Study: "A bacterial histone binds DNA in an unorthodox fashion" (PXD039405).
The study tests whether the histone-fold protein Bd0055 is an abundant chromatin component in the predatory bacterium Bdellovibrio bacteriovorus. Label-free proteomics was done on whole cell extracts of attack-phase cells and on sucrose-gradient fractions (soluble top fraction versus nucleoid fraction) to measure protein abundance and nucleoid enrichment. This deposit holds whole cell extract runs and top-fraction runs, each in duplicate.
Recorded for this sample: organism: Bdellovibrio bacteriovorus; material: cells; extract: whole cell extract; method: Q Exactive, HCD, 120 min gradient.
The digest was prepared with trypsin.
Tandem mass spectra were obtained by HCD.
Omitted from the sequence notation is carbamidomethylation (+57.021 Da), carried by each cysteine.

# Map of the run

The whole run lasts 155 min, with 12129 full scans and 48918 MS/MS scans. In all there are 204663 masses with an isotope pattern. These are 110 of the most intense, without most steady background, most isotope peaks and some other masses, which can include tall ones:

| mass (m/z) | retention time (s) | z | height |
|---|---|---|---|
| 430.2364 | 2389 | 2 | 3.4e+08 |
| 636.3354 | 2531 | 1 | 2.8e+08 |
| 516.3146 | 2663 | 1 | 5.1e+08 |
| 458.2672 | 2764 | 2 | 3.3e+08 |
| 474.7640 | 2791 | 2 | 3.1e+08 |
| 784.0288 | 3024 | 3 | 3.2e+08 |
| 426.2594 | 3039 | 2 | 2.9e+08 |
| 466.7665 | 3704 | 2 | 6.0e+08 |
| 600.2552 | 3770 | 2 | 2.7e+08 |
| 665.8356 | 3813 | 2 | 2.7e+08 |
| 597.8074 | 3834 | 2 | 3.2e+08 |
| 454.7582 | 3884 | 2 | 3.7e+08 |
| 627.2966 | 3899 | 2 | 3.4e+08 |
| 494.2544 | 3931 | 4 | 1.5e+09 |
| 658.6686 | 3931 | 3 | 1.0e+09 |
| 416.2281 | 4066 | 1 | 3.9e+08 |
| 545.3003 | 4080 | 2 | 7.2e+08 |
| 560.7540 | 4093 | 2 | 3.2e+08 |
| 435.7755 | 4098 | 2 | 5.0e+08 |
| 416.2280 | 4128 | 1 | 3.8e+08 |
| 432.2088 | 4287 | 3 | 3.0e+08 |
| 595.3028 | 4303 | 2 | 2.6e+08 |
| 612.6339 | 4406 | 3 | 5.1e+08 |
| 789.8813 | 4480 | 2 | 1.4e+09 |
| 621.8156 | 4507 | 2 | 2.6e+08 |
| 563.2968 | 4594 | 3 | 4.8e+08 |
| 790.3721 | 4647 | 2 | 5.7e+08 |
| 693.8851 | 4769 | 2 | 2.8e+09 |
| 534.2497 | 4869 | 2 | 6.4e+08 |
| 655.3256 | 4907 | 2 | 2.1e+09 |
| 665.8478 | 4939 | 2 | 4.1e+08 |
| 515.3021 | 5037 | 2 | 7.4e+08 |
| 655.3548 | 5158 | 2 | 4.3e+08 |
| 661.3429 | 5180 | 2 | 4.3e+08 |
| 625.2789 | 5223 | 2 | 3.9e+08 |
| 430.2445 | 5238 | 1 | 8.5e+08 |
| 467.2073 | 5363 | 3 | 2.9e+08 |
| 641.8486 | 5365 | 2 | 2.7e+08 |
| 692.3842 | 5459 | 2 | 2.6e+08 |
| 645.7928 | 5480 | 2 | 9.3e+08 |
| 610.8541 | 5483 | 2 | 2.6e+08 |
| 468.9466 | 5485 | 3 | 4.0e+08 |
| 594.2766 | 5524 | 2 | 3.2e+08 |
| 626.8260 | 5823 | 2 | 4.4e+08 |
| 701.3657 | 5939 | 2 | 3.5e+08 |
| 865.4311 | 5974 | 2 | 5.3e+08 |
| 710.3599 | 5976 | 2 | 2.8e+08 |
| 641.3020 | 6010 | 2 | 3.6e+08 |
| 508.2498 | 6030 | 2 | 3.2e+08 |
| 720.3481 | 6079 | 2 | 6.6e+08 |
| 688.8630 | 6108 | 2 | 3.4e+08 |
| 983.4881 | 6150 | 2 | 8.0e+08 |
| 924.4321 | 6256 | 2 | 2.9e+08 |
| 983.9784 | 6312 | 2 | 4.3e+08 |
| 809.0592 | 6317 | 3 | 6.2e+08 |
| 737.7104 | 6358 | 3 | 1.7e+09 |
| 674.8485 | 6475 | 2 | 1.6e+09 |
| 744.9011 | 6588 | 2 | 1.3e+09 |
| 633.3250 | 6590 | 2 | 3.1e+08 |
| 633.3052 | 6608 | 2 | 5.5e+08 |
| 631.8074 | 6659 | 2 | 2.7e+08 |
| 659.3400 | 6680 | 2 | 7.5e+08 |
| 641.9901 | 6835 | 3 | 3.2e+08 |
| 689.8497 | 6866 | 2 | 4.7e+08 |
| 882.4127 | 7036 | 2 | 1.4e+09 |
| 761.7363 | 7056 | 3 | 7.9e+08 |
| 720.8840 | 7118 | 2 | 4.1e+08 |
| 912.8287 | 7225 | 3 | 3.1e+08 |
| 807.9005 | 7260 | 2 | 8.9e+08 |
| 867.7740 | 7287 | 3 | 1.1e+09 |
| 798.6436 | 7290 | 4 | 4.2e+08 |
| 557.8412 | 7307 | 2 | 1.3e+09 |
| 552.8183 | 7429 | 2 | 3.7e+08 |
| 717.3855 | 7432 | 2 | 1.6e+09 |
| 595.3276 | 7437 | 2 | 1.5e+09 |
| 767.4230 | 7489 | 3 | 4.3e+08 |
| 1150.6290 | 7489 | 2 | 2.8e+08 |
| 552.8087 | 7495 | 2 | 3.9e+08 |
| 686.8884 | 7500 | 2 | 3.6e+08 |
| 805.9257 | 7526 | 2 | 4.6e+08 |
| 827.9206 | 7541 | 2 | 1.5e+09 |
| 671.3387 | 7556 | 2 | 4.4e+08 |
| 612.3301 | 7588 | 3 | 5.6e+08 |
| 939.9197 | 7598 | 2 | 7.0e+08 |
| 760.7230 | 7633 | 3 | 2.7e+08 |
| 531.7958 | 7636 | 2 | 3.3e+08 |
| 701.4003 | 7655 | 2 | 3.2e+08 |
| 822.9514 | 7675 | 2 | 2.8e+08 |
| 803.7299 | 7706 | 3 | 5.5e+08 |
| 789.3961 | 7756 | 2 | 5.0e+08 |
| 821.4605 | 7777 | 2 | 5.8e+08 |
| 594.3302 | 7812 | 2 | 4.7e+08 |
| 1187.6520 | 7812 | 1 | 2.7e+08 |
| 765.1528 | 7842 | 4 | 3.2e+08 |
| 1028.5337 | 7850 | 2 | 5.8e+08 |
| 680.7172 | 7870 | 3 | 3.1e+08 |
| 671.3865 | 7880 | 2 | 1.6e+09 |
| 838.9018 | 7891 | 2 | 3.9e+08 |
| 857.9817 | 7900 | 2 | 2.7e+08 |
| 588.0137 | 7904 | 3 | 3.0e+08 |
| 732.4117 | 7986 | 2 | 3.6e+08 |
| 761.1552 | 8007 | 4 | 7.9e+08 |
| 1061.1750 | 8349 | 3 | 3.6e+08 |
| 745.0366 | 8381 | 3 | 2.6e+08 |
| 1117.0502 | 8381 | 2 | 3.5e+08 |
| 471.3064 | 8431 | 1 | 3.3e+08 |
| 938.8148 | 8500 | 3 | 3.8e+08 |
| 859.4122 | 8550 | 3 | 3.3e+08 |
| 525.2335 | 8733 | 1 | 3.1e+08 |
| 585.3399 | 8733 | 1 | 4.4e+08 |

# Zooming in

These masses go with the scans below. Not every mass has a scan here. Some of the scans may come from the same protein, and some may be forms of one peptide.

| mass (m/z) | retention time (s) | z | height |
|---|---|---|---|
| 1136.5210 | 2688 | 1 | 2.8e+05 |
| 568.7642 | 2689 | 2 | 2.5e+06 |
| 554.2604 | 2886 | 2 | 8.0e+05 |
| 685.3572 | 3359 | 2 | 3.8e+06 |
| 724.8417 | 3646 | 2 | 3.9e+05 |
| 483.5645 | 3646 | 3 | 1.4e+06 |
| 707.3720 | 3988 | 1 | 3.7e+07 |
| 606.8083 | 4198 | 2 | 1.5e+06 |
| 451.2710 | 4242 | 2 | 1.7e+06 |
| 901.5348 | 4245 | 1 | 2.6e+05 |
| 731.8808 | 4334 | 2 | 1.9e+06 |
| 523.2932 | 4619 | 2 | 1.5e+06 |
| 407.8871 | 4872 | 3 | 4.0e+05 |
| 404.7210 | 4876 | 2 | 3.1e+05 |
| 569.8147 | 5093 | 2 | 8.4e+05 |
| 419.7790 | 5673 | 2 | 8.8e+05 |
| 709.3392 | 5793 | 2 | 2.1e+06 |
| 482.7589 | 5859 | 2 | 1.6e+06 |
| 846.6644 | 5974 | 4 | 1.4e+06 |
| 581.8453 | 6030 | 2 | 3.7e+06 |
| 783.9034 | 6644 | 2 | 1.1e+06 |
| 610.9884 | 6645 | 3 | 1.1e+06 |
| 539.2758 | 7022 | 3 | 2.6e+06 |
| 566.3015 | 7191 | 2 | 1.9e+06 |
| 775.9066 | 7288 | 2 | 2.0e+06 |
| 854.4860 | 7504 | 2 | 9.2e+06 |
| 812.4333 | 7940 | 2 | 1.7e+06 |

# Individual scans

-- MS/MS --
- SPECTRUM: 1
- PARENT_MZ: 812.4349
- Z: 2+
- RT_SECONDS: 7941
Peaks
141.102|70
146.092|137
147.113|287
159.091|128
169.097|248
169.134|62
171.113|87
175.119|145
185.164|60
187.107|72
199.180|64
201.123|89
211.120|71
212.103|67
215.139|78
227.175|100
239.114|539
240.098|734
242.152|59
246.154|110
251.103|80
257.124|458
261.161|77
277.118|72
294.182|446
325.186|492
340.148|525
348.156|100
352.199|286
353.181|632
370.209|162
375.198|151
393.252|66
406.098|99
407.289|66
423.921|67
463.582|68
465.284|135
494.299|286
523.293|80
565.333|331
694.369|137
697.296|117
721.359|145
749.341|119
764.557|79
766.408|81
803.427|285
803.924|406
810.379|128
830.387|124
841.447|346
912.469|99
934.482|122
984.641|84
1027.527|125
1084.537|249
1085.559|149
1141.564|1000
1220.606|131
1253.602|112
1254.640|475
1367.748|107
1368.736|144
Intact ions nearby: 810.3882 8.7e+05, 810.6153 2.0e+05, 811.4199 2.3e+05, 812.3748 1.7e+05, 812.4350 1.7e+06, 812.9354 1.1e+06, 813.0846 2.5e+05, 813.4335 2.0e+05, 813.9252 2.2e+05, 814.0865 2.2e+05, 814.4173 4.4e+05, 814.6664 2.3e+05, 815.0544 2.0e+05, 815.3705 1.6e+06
Assigned peaks: [(147.113, "y1"), (294.182, "y2"), (393.252, "y3"), (494.299, "y4"), (565.333, "y5"), (694.369, "y6"), (841.447, "y7"), (1027.527, "y8"), (1084.537, "y9"), (1141.564, "y10"), (1254.640, "y11"), (1367.748, "y12"), (257.124, "b2"), (370.209, "b3"), (239.114, "b2-H2O"), (240.098, "b2-NH3"), (352.199, "b3-H2O"), (353.181, "b3-NH3"), (465.284, "b4-H2O"), (523.293, "b5-NH3"), (912.469, "b8-H2O"), (803.427, "precursor-H2O^2+"), (803.924, "precursor-NH3^2+"), (171.113, "LG internal"), (199.180, "IL-CO internal"), (201.123, "TV internal"), (227.175, "IL internal"), (242.152, "QI internal"), (277.118, "FE internal"), (348.156, "FEA internal"), (159.091, "imm. W")]
Top hit: QQILGGWFEATVFK, very likely

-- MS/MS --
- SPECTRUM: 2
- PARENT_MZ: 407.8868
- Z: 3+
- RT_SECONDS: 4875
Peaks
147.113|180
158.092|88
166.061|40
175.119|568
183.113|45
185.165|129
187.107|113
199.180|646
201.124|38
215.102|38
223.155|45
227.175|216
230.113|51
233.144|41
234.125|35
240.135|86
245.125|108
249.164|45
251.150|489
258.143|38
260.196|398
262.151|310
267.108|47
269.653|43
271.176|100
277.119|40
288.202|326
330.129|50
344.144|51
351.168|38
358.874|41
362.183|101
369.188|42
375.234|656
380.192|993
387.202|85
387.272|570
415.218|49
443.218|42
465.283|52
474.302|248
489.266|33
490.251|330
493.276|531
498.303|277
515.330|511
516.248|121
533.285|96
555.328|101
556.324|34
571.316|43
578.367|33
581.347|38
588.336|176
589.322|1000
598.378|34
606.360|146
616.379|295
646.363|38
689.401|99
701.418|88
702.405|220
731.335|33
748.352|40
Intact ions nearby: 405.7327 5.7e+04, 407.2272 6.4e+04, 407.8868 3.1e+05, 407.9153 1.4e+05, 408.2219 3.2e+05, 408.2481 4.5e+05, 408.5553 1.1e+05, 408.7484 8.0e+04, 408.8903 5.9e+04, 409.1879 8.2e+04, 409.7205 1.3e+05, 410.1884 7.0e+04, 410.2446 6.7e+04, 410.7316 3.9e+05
Assigned peaks: [(175.119, "y1"), (262.151, "y2"), (375.234, "y3"), (474.302, "y4"), (589.322, "y5"), (258.143, "b2"), (748.352, "b6"), (158.092, "y1-NH3"), (245.125, "y2-NH3"), (571.316, "y5-H2O"), (240.135, "b2-H2O"), (387.202, "b3-H2O"), (516.248, "b4-H2O"), (731.335, "b6-NH3"), (344.144, "EVD internal"), (415.218, "DVLS internal")]
Top hit: EKFEVDVLSR, near certain

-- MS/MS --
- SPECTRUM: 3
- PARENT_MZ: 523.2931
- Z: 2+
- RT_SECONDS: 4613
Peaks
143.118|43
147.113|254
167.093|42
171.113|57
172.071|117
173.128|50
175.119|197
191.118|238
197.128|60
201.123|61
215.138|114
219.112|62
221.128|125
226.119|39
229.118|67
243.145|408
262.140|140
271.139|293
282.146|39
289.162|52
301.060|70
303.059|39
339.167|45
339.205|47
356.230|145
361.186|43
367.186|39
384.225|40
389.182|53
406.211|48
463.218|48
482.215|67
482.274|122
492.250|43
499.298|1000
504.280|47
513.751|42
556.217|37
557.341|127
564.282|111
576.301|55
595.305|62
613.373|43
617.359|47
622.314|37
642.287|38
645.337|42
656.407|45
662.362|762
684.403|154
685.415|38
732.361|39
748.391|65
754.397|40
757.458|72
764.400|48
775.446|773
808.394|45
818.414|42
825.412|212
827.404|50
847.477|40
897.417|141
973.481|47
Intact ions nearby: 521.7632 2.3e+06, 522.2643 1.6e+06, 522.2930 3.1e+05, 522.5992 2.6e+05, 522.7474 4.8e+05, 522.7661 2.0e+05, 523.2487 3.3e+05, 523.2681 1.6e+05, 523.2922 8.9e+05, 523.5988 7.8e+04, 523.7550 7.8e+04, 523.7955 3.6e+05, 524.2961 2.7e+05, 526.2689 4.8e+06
Assigned peaks: [(175.119, "y1"), (289.162, "y2"), (499.298, "y4"), (662.362, "y5"), (775.446, "y6"), (172.071, "b3"), (271.139, "b4"), (384.225, "b5"), (482.274, "y4-NH3"), (645.337, "y5-NH3"), (243.145, "a4"), (356.230, "a5")]
Top hit: GGGVLYPINR, near certain

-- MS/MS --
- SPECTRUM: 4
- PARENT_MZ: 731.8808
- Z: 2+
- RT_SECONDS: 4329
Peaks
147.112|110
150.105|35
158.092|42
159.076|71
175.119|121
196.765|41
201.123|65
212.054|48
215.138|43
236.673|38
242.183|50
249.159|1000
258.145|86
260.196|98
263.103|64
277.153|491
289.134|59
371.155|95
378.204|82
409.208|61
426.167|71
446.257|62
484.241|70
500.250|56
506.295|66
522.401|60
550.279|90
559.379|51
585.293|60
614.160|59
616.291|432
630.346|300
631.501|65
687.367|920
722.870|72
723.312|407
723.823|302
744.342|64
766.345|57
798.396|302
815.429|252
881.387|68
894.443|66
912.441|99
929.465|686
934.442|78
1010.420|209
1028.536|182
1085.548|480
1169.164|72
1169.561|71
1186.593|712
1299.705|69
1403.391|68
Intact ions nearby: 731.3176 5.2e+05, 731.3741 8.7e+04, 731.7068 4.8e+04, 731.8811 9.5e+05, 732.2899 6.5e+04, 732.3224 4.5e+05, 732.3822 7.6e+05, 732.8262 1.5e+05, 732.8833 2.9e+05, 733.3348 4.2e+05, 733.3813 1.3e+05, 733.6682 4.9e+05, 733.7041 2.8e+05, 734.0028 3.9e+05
Assigned peaks: [(147.112, "y1"), (260.196, "y2"), (446.257, "y4"), (630.346, "y6"), (687.367, "y7"), (815.429, "y8"), (929.465, "y9"), (1028.536, "y10"), (1085.548, "y11"), (1186.593, "y12"), (1299.705, "y13"), (277.153, "b2"), (378.204, "b3"), (798.396, "y8-NH3"), (1169.561, "y12-NH3"), (585.293, "y12-NH3^2+"), (912.441, "b9-H2O"), (249.159, "a2"), (722.870, "precursor-H2O^2+"), (159.076, "TG internal"), (215.138, "LT internal"), (258.145, "TGV internal"), (371.155, "PSGE internal"), (484.241, "PSGEL internal")]
Top hit: YLTGVNQGPSGELK, near certain

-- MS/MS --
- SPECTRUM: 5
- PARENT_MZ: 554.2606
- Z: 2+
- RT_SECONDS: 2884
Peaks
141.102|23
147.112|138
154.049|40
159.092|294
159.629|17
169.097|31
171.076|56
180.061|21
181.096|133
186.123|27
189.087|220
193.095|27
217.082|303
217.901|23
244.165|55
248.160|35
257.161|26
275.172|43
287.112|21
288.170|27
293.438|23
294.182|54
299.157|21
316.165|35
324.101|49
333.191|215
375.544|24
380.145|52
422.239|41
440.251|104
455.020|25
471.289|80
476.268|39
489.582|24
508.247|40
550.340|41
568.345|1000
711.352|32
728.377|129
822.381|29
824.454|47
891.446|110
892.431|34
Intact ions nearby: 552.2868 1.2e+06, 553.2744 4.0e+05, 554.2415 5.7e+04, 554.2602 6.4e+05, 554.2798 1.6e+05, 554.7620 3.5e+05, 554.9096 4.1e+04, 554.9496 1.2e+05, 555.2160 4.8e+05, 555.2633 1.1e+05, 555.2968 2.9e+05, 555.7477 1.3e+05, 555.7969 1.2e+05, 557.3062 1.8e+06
Assigned peaks: [(147.112, "y1"), (275.172, "y2"), (471.289, "y4"), (568.345, "y5"), (728.377, "y6"), (891.446, "y7"), (217.082, "b2"), (380.145, "b3"), (257.161, "y2-H2O"), (711.352, "y6-NH3"), (189.087, "a2"), (294.182, "PPV internal"), (324.101, "YC internal"), (422.239, "PPVQ internal")]
Top hit: SEYCPPVQK, near certain

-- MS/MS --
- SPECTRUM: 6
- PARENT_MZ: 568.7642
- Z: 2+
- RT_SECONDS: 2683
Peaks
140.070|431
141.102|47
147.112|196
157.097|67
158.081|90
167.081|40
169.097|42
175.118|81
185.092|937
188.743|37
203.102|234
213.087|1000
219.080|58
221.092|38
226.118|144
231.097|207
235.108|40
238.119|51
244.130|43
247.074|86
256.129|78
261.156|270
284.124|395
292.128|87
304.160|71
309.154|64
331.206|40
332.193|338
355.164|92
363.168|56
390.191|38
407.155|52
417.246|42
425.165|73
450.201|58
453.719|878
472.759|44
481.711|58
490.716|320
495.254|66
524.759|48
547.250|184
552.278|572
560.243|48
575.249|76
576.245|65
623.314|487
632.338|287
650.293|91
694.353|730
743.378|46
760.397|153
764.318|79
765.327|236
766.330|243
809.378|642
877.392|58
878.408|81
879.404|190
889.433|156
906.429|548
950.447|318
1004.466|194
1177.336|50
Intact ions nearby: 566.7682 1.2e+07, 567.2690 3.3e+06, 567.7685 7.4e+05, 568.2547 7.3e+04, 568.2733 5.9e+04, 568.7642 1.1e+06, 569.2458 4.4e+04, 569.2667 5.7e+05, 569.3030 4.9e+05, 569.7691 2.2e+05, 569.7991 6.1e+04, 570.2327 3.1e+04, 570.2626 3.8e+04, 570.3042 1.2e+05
Assigned peaks: [(147.112, "y1"), (261.156, "y2"), (332.193, "y3"), (495.254, "y4"), (552.278, "y5"), (623.314, "y6"), (694.353, "y7"), (809.378, "y8"), (906.429, "y9"), (453.719, "y9^2+"), (231.097, "b2"), (244.130, "y2-NH3"), (213.087, "b2-H2O"), (425.165, "b4-H2O"), (203.102, "a2"), (221.092, "GY internal"), (235.108, "YA internal"), (284.124, "PDA internal"), (292.128, "AGY internal"), (355.164, "PDAA internal"), (363.168, "AAGY internal"), (575.249, "PDAAGY internal")]
Top hit: ETPDAAGYANK, near certain

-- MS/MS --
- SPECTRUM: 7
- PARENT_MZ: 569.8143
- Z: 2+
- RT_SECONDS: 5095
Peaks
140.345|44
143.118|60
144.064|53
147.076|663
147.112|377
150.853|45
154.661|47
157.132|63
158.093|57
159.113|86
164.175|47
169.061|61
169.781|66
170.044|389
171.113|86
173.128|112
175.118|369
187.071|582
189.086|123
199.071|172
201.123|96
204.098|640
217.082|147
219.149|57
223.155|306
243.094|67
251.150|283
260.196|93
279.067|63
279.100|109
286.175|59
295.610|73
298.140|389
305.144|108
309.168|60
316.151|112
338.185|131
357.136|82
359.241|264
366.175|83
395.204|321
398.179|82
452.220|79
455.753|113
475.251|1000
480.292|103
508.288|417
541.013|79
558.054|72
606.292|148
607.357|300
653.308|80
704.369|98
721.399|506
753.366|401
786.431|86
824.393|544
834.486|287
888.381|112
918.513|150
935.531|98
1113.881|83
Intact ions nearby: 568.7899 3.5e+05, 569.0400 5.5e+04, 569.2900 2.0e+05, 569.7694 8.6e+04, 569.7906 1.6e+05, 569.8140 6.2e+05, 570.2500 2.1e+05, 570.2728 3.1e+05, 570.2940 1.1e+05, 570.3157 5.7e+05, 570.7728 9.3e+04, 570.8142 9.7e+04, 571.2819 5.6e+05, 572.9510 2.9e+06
Assigned peaks: [(147.076, "y1"), (204.098, "y2"), (305.144, "y3"), (395.204, "b4"), (508.288, "b5"), (607.357, "b6"), (721.399, "b7"), (834.486, "b8"), (935.531, "b9"), (187.071, "y2-NH3"), (704.369, "b7-NH3"), (918.513, "b9-NH3"), (480.292, "a5"), (338.185, "TVH internal")]
Top hit: GTVHLVNLTGQ, near certain

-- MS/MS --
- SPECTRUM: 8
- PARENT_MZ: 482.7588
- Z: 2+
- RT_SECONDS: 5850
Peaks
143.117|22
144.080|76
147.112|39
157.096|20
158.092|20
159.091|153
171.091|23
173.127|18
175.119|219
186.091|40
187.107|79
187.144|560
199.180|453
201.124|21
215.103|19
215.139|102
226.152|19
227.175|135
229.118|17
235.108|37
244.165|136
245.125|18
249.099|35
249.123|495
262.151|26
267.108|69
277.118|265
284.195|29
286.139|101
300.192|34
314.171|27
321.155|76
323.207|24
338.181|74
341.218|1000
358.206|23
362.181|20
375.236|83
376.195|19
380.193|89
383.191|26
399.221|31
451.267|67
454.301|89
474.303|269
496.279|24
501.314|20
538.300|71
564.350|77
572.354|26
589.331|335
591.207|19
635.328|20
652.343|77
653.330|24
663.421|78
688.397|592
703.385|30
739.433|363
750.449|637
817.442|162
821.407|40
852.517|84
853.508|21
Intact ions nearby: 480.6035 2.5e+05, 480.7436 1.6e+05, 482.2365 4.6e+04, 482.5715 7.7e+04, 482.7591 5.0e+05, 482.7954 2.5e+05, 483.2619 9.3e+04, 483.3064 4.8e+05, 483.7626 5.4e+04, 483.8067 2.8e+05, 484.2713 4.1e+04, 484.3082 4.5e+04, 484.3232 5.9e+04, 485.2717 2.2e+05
Compared with scan 2, this peptide measures about 257.14 Da lighter. Recurring here: scan 2's y1, y2, y3, y4 and y5.
Assigned peaks: [(175.119, "y1"), (262.151, "y2"), (375.236, "y3"), (474.303, "y4"), (589.331, "y5"), (688.397, "y6"), (817.442, "y7"), (277.118, "b2"), (158.092, "y1-NH3"), (245.125, "y2-NH3"), (358.206, "y3-NH3"), (249.123, "a2"), (300.192, "VLS internal"), (314.171, "VDV internal")]
Top hit: FEVDVLSR, near certain
Probable co-eluting peptide: LLGVEIPPK (2+, m/z 483.31): y1 147.112, b2 227.175, y2 244.165, b3 284.195, y3 341.218, y4 454.301, y7 739.433, y8 852.517

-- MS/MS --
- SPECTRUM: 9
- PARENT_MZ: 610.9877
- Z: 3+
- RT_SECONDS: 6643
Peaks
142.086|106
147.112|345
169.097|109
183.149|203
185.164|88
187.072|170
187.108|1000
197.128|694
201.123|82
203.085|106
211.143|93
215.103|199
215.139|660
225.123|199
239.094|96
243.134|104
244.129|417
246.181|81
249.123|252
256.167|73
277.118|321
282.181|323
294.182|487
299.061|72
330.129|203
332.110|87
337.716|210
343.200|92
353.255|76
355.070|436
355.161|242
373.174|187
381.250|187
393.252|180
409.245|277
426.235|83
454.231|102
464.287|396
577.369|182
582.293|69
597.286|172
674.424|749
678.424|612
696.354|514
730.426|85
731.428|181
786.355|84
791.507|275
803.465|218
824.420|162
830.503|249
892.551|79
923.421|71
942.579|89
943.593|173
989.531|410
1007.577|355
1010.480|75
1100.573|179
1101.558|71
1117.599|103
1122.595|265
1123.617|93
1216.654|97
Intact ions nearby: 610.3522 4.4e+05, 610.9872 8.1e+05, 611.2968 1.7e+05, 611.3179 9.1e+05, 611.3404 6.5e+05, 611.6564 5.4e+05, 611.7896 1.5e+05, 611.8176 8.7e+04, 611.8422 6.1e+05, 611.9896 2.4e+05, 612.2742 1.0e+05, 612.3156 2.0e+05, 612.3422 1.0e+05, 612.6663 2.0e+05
Assigned peaks: -
Top hit: unknown
Some peaks fit a peptide that may have been co-isolated: VDDTLGLVYVK (2+, m/z 611.34): y1 147.112, b2 215.103, y2 246.181, b3 330.129, y3 409.245, y7 791.507, y8 892.551, y9 1007.577

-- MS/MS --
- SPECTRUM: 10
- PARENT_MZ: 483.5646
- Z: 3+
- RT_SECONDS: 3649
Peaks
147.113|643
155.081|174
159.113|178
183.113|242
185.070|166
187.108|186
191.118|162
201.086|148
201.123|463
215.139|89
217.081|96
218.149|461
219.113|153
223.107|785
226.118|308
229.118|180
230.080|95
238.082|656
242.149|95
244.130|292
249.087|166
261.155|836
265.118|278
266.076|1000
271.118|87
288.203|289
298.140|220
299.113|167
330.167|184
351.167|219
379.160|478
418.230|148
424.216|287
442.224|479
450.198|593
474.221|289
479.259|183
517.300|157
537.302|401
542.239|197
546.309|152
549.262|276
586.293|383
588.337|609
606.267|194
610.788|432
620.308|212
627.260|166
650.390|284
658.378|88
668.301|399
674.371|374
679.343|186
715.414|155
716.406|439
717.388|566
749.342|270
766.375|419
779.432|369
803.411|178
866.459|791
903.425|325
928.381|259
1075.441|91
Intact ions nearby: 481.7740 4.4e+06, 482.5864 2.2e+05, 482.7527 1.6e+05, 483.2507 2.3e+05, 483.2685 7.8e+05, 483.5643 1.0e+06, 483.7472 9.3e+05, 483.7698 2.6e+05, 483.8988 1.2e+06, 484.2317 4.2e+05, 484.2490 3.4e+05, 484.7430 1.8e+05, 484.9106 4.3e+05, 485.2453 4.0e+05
Assigned peaks: [(147.113, "y1"), (261.155, "y2"), (479.259, "y4"), (679.343, "y6"), (766.375, "y7"), (903.425, "y8"), (610.788, "y11^2+"), (668.301, "y12^2+"), (229.118, "b2"), (244.130, "y2-NH3"), (749.342, "y7-NH3"), (201.123, "a2")]
Top hit: IDGPYHSAEAFNK, near certain

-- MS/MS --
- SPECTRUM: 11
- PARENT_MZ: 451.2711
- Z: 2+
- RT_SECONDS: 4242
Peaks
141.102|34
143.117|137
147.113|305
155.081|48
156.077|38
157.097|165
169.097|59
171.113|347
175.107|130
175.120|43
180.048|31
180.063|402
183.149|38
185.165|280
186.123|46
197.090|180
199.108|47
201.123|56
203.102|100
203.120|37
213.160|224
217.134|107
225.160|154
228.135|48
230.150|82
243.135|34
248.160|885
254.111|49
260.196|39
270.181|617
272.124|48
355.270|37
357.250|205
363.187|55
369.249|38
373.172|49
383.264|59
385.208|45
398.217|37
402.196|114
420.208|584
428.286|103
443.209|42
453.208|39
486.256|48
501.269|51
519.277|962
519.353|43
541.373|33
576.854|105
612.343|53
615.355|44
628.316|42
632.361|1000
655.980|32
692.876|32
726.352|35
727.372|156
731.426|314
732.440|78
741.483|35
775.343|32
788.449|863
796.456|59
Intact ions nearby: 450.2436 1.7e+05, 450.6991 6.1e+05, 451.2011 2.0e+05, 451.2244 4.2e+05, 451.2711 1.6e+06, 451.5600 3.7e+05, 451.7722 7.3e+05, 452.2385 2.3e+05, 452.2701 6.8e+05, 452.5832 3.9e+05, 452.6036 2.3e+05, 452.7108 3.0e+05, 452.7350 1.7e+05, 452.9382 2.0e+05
Assigned peaks: [(147.113, "y1"), (248.160, "y2"), (363.187, "y3"), (420.208, "y4"), (519.277, "y5"), (632.361, "y6"), (731.426, "y7"), (788.449, "y8"), (171.113, "b2"), (270.181, "b3"), (383.264, "b4"), (230.150, "y2-H2O"), (402.196, "y4-H2O"), (501.269, "y5-H2O"), (143.117, "a2"), (355.270, "a4"), (157.097, "GV internal"), (185.165, "VL-CO internal"), (213.160, "VL internal"), (272.124, "VGD internal"), (369.249, "GVLV internal"), (373.172, "VGDT internal"), (385.208, "LVGD internal")]
Top hit: LGVLVGDTK, near certain

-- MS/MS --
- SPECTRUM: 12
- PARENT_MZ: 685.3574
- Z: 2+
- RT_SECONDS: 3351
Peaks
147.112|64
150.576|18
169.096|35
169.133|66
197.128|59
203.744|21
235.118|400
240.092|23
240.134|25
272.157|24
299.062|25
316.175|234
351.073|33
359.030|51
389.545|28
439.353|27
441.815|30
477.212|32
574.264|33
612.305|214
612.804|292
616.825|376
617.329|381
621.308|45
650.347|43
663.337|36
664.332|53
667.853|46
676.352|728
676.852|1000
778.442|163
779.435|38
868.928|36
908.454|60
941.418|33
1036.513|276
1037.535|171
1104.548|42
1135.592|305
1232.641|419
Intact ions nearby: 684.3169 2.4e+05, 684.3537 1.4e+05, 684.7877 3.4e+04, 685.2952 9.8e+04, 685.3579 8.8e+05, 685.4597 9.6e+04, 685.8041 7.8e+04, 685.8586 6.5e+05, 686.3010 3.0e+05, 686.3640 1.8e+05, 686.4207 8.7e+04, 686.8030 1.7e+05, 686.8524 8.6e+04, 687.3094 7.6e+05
Assigned peaks: -
Top hit: not identified

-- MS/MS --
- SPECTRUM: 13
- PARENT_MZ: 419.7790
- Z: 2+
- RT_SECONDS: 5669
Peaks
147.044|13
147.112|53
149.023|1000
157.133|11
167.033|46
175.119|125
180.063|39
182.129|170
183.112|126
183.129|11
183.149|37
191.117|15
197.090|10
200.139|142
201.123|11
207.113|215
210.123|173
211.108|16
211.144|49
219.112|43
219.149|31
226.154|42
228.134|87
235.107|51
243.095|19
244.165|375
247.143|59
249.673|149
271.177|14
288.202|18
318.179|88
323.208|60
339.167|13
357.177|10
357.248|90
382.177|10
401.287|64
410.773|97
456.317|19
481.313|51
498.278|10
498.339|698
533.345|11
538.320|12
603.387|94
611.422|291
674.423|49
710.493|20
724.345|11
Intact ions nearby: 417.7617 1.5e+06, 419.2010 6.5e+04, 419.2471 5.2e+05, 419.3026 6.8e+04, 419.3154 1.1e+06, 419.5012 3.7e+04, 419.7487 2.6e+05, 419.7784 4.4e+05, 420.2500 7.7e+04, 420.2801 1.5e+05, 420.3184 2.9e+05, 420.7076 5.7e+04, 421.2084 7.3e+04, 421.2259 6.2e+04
Assigned peaks: [(175.119, "y1"), (288.202, "y2"), (401.287, "y3"), (498.339, "y4"), (249.673, "y4^2+"), (611.422, "y5"), (710.493, "y6"), (228.134, "b2"), (271.177, "y2-NH3"), (481.313, "y4-NH3"), (210.123, "b2-H2O"), (211.108, "b2-NH3"), (323.208, "b3-H2O"), (533.345, "b5-H2O"), (200.139, "a2"), (410.773, "precursor-H2O^2+"), (183.149, "IP-CO internal"), (211.144, "IP internal")]
Top hit: QVIPLLR, near certain

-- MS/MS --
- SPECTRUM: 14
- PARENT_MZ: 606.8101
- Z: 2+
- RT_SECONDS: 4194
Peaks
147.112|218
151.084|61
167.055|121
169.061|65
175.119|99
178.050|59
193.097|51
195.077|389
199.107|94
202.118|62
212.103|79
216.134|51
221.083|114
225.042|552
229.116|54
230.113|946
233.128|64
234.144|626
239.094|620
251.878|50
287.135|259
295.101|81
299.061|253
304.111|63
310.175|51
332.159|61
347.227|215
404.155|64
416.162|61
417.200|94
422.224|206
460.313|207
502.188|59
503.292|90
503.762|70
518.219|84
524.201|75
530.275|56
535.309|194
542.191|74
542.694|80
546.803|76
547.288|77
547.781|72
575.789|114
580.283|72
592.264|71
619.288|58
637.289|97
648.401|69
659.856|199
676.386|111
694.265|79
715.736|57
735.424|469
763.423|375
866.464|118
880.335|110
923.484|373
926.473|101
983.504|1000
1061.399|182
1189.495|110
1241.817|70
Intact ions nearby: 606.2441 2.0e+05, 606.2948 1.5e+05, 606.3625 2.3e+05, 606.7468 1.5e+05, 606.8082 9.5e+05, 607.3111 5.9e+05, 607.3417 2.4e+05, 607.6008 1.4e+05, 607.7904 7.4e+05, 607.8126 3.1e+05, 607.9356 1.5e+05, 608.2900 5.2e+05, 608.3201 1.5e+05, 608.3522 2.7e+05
Assigned peaks: [(147.112, "y1"), (234.144, "y2"), (347.227, "y3"), (460.313, "y4"), (676.386, "y6"), (763.423, "y7"), (926.473, "y8"), (983.504, "y9"), (230.113, "b2"), (287.135, "b3"), (216.134, "y2-H2O"), (547.288, "y10-H2O^2+"), (212.103, "b2-H2O"), (202.118, "a2"), (229.116, "DL internal"), (304.111, "STD internal"), (417.200, "STDL internal")]
Top hit: TQGYSTDLISK, near certain
Probable co-eluting peptide: SGM[Oxidation]GMSIISTSK (2+, m/z 607.79): y4 422.224, y5 535.309, y7 735.424, y8 866.464, y9 923.484

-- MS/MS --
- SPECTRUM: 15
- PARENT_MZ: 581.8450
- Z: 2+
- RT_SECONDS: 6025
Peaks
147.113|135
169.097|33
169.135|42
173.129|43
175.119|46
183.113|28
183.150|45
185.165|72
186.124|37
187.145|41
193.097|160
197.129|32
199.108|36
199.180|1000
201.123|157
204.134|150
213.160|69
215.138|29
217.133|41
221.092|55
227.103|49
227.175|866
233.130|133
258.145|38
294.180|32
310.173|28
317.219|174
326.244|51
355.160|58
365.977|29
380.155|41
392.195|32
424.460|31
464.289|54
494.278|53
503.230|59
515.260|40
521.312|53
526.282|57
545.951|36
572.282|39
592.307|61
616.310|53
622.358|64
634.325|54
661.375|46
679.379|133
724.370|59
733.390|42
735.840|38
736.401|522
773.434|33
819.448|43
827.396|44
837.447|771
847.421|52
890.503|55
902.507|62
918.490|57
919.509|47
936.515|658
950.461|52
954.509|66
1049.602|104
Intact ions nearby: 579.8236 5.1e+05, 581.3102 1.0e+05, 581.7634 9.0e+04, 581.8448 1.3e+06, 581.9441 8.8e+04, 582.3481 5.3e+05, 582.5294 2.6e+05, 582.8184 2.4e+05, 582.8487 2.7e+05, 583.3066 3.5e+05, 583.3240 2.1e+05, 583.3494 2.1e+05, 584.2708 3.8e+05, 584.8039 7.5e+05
Assigned peaks: [(147.113, "y1"), (204.134, "y2"), (317.219, "y3"), (464.289, "y4"), (521.312, "y5"), (622.358, "y6"), (679.379, "y7"), (736.401, "y8"), (837.447, "y9"), (936.515, "y10"), (1049.602, "y11"), (227.175, "b2"), (326.244, "b3"), (186.124, "y2-H2O"), (661.375, "y7-H2O"), (199.180, "a2"), (173.129, "VT-CO internal"), (183.113, "VT-H2O internal"), (185.165, "LV-CO internal"), (201.123, "VT internal"), (213.160, "LV internal"), (258.145, "VTG internal")]
Top hit: ILVTGGTGFLGK, near certain

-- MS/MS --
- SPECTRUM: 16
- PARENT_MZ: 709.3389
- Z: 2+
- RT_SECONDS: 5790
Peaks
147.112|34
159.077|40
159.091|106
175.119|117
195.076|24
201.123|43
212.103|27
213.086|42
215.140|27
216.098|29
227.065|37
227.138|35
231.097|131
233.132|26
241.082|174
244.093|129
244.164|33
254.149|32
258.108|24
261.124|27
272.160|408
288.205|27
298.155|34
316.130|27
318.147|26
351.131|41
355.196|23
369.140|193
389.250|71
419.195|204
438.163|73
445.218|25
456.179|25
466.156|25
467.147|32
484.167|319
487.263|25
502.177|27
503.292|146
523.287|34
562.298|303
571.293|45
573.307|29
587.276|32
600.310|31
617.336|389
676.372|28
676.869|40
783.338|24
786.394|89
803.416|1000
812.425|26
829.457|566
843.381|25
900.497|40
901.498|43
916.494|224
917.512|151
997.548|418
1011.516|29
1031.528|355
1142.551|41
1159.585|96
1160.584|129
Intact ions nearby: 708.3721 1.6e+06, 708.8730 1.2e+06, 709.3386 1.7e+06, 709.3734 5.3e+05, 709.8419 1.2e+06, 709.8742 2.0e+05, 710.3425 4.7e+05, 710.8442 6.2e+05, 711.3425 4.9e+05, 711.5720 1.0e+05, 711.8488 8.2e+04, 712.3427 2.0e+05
Assigned peaks: [(175.119, "y1"), (288.205, "y2"), (389.250, "y3"), (503.292, "y4"), (617.336, "y5"), (803.416, "y6"), (916.494, "y7"), (1031.528, "y8"), (1159.585, "y9"), (502.177, "b4"), (600.310, "y5-NH3"), (786.394, "y6-NH3"), (1142.551, "y9-NH3"), (571.293, "y9-H2O^2+"), (241.082, "b2-H2O"), (369.140, "b3-H2O"), (484.167, "b4-H2O"), (231.097, "a2"), (215.140, "TL internal"), (216.098, "NT internal"), (244.093, "QD internal"), (258.108, "EQ internal"), (159.091, "imm. W"), (1160.584, "y9 iso1")]
Top hit: EEQDIWNNTLR, near certain
Probable co-eluting peptide: TGLM[Oxidation]PAPGLPNGFK (2+, m/z 708.37): y1 147.112, b2 159.077, b3 272.160, b4 419.195, y5 562.298, y8 829.457, y9 900.497, y10 997.548

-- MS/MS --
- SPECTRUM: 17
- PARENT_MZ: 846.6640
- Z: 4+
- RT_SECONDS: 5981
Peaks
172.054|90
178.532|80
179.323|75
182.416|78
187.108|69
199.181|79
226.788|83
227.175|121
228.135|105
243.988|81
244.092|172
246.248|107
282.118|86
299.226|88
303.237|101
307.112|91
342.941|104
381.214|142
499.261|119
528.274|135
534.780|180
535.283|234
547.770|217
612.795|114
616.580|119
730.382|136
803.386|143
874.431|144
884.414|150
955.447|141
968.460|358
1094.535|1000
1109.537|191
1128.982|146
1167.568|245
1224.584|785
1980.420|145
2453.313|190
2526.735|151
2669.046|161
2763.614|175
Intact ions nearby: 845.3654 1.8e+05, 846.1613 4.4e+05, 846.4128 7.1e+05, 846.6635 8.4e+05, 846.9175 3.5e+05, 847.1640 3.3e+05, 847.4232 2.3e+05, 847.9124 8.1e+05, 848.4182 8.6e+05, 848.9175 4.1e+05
Assigned peaks: -
Top hit: unknown

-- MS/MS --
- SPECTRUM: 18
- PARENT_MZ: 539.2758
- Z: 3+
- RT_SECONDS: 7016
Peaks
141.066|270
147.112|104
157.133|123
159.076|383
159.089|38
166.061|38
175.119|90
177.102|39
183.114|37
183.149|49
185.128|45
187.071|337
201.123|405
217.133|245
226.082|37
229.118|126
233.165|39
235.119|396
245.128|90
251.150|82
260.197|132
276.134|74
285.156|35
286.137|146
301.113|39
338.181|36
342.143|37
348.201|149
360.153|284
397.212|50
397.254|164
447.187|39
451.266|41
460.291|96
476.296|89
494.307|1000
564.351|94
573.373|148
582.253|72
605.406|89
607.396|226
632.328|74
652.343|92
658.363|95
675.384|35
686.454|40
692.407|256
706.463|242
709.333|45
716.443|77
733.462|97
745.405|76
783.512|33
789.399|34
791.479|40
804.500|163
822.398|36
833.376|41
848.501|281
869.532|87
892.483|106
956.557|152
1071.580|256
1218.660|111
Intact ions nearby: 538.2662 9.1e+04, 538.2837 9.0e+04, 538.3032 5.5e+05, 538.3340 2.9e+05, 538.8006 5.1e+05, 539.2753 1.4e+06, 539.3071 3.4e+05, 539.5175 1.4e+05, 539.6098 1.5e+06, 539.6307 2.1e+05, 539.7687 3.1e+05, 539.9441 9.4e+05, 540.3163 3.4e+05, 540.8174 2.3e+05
Assigned peaks: [(147.112, "y1"), (260.197, "y2"), (397.254, "y3"), (494.307, "y4"), (607.396, "y5"), (706.463, "y6"), (869.532, "y7"), (956.557, "y8"), (1071.580, "y9"), (1218.660, "y10"), (658.363, "y11^2+"), (187.071, "b2"), (301.113, "b3"), (476.296, "y4-H2O"), (159.076, "a2"), (348.201, "LPH internal"), (360.153, "PFD internal"), (447.187, "PFDS internal")]
Top hit: GENPFDSYVLPHLK, near certain

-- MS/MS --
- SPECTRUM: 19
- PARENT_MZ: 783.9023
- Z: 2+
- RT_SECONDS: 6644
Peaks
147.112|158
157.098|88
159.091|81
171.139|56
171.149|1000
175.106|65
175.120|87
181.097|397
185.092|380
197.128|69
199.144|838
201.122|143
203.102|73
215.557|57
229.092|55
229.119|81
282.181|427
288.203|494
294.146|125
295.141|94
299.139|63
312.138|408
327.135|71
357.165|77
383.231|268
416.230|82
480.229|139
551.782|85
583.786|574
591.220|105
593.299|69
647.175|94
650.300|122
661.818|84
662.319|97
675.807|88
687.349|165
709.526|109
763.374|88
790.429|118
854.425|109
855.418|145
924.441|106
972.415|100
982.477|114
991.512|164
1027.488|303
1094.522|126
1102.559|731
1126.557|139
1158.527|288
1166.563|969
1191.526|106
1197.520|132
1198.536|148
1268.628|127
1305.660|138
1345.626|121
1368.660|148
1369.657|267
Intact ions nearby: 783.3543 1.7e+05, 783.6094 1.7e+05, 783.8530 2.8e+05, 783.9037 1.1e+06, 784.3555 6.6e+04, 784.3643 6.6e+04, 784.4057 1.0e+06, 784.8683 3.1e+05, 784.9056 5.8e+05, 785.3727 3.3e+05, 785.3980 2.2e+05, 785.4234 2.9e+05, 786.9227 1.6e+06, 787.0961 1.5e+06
Assigned peaks: [(147.112, "y1"), (294.146, "y2"), (480.229, "y3"), (854.425, "y6"), (982.477, "y7"), (1166.563, "y9"), (583.786, "y9^2+"), (1368.660, "y11"), (199.144, "b2"), (416.230, "y3-CH4SO"), (1102.559, "y9-CH4SO"), (282.181, "b3-H2O"), (383.231, "b4-H2O"), (171.149, "a2"), (157.098, "PS-CO internal"), (175.106, "TT-CO internal"), (185.092, "PS internal"), (201.122, "VT internal"), (203.102, "TT internal"), (687.349, "PSQFNL internal"), (159.091, "imm. W")]
Top hit: VVTTPSQFNLWM[Oxidation]K, near certain

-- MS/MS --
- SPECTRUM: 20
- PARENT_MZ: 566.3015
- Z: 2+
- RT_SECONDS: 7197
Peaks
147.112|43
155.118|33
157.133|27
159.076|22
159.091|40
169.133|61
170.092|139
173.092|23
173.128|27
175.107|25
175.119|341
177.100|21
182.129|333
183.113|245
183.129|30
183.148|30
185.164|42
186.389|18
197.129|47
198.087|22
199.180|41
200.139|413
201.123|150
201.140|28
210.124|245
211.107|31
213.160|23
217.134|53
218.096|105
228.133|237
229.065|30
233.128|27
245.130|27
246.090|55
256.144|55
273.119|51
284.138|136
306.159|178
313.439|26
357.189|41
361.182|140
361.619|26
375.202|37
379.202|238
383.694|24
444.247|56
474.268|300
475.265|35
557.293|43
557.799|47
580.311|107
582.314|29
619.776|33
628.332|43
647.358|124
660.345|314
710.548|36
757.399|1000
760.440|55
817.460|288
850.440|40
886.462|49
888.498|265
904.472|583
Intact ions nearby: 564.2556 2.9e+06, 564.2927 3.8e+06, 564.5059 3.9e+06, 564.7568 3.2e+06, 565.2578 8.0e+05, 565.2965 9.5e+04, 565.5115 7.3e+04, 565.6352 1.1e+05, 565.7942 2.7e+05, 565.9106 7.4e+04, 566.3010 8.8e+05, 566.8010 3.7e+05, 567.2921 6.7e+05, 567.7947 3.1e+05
Assigned peaks: [(175.119, "y1"), (361.182, "y3"), (474.268, "y4"), (660.345, "y5"), (757.399, "y6"), (379.202, "y6^2+"), (904.472, "y7"), (228.133, "b2"), (375.202, "b3"), (273.119, "y2-NH3"), (886.462, "y7-H2O"), (210.124, "b2-H2O"), (211.107, "b2-NH3"), (357.189, "b3-H2O"), (200.139, "a2"), (557.293, "precursor-H2O^2+"), (217.134, "FP-CO internal"), (245.130, "FP internal"), (256.144, "PW-CO internal"), (284.138, "PW internal"), (159.091, "imm. W"), (201.140, "a2 iso1"), (557.799, "precursor-H2O^2+ iso1")]
Top hit: QVFPWIADR, near certain
Probable co-eluting peptide: NMAGLLIDMR (2+, m/z 567.29): b2 246.090, y2 306.159, y5 647.358, y6 760.440, y7 817.460, y8 888.498

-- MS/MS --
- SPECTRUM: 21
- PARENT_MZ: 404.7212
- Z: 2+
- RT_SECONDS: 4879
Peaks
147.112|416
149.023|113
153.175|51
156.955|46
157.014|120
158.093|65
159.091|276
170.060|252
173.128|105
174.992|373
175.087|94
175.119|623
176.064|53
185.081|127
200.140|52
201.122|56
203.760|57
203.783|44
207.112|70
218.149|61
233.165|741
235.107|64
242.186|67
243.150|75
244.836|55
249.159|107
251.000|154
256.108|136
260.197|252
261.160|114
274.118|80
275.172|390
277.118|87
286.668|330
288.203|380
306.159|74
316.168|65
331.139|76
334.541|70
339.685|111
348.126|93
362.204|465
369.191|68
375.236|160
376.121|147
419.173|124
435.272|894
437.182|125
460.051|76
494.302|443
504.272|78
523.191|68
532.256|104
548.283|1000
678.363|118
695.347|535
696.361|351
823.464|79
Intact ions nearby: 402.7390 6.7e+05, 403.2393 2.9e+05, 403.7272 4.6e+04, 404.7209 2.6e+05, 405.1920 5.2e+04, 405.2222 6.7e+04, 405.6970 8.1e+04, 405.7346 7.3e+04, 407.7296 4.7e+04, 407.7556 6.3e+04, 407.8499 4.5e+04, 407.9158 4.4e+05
Assigned peaks: [(147.112, "y1"), (218.149, "y2"), (275.172, "y3"), (362.204, "y4"), (548.283, "y5"), (695.347, "y6"), (261.160, "b2"), (200.140, "y2-H2O"), (201.122, "y2-NH3"), (243.150, "b2-H2O"), (233.165, "a2"), (331.139, "WSG internal"), (159.091, "imm. W")]
Top hit: LFWSGAK, near certain

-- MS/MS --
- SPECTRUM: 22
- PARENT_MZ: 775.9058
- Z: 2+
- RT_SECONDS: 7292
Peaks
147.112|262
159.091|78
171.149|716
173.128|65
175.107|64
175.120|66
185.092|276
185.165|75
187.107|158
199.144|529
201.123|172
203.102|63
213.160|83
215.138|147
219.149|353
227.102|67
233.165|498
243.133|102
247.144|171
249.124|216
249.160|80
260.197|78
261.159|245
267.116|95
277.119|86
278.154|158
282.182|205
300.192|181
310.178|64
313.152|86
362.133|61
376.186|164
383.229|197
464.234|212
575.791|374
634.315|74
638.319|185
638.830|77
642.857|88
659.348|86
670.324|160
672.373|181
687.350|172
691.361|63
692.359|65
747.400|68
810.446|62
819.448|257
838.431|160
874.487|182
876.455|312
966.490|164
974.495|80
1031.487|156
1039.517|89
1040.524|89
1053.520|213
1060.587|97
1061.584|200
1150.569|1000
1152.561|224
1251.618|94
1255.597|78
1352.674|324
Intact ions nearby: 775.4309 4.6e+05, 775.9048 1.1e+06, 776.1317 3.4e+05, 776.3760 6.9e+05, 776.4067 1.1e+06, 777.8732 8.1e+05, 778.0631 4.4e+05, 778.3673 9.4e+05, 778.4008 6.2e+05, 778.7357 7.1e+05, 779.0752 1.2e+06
Compared with scan 19, this peptide measures about 15.99 Da lighter. The peaks in common include scan 19's b2 and y1. Moved by the same mass: scan 19's y2 to 278.154, y3 to 464.234, y6 to 838.431, y7 to 966.490, y9 to 1150.569.
Assigned peaks: [(147.112, "y1"), (278.154, "y2"), (464.234, "y3"), (691.361, "y5"), (838.431, "y6"), (966.490, "y7"), (1053.520, "y8"), (1150.569, "y9"), (575.791, "y9^2+"), (1251.618, "y10"), (1352.674, "y11"), (199.144, "b2"), (300.192, "b3"), (974.495, "b9"), (282.182, "b3-H2O"), (383.229, "b4-H2O"), (171.149, "a2"), (173.128, "VT-CO internal"), (175.107, "TT-CO internal"), (185.092, "PS internal"), (201.123, "VT internal"), (203.102, "TT internal"), (313.152, "PSQ internal"), (687.350, "PSQFNL internal"), (159.091, "imm. W")]
Top hit: VVTTPSQFNLWMK, near certain

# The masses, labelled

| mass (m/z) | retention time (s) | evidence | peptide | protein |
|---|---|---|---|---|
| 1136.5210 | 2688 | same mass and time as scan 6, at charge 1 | ETPDAAGYANK | 2-oxoglutarate/malate translocator (Q6MLW6) |
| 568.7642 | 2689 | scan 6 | ETPDAAGYANK | 2-oxoglutarate/malate translocator (Q6MLW6) |
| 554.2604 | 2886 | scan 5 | SEYCPPVQK | Uncharacterized protein (Q6MJJ6) |
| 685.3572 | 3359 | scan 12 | no label | - |
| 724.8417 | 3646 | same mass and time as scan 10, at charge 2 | IDGPYHSAEAFNK | Putative dehydrogenase (Q6MIJ5) |
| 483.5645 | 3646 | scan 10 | IDGPYHSAEAFNK | Putative dehydrogenase (Q6MIJ5) |
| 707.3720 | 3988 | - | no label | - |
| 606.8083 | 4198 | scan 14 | TQGYSTDLISK | IPT/TIG domain-containing protein (Q6MJX7) |
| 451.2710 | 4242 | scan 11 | LGVLVGDTK | Putative dehydrogenase (Q6MIJ5) |
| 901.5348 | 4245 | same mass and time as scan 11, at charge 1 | LGVLVGDTK | Putative dehydrogenase (Q6MIJ5) |
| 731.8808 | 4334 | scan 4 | YLTGVNQGPSGELK | IPT/TIG domain-containing protein (Q6MJX7) |
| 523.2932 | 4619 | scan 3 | GGGVLYPINR | 2-oxoglutarate/malate translocator (Q6MLW6) |
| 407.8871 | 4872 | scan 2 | EKFEVDVLSR | Putative dehydrogenase (Q6MIJ5) |
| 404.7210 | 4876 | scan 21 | LFWSGAK | Uncharacterized protein (Q6MJJ6) |
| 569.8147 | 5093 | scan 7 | GTVHLVNLTGQ | IPT/TIG domain-containing protein (Q6MJX7) |
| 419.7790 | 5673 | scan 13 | QVIPLLR | Putative dehydrogenase (Q6MIJ5) |
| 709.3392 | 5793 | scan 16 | EEQDIWNNTLR | Uncharacterized protein (Q6MJJ6) |
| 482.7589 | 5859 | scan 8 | FEVDVLSR | Putative dehydrogenase (Q6MIJ5) |
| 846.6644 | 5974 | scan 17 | no label | - |
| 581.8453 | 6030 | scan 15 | ILVTGGTGFLGK | Putative dehydrogenase (Q6MIJ5) |
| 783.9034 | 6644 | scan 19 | VVTTPSQFNLWM[Oxidation]K | Uncharacterized protein (Q6MJJ6) |
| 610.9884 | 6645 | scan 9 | no label | - |
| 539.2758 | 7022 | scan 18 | GENPFDSYVLPHLK | Uncharacterized protein (Q6MJJ6) |
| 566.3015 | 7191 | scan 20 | QVFPWIADR | Uncharacterized protein (Q6MJJ6) |
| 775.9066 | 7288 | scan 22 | VVTTPSQFNLWMK | Uncharacterized protein (Q6MJJ6) |
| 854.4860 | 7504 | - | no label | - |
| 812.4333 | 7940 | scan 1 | QQILGGWFEATVFK | IPT/TIG domain-containing protein (Q6MJX7) |

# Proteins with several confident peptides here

- Scans 1, 4, 7 and 14: 4 peptides of IPT/TIG domain-containing protein (Bd2639, Q6MJX7). These scans cover residues 151-164, 180-193, 847-857 and 933-943 of its 943 residues.
- Scans 2, 8, 10, 11, 13 and 15: 6 peptides of Putative dehydrogenase (Bd3161, Q6MIJ5). These scans cover residues 6-34, 162-170 and 177-189 of its 339 residues.
- Scans 3 and 6: 2 peptides of 2-oxoglutarate/malate translocator (Bd1887, Q6MLW6). These scans cover residues 153-162 and 255-265 of its 488 residues.
- Scans 5, 16, 18, 19, 20, 21 and 22: 6 peptides of Uncharacterized protein (Bd2781, Q6MJJ6). These scans cover residues 132-140, 193-206, 286-298, 321-327, 331-341 and 377-385 of its 402 residues.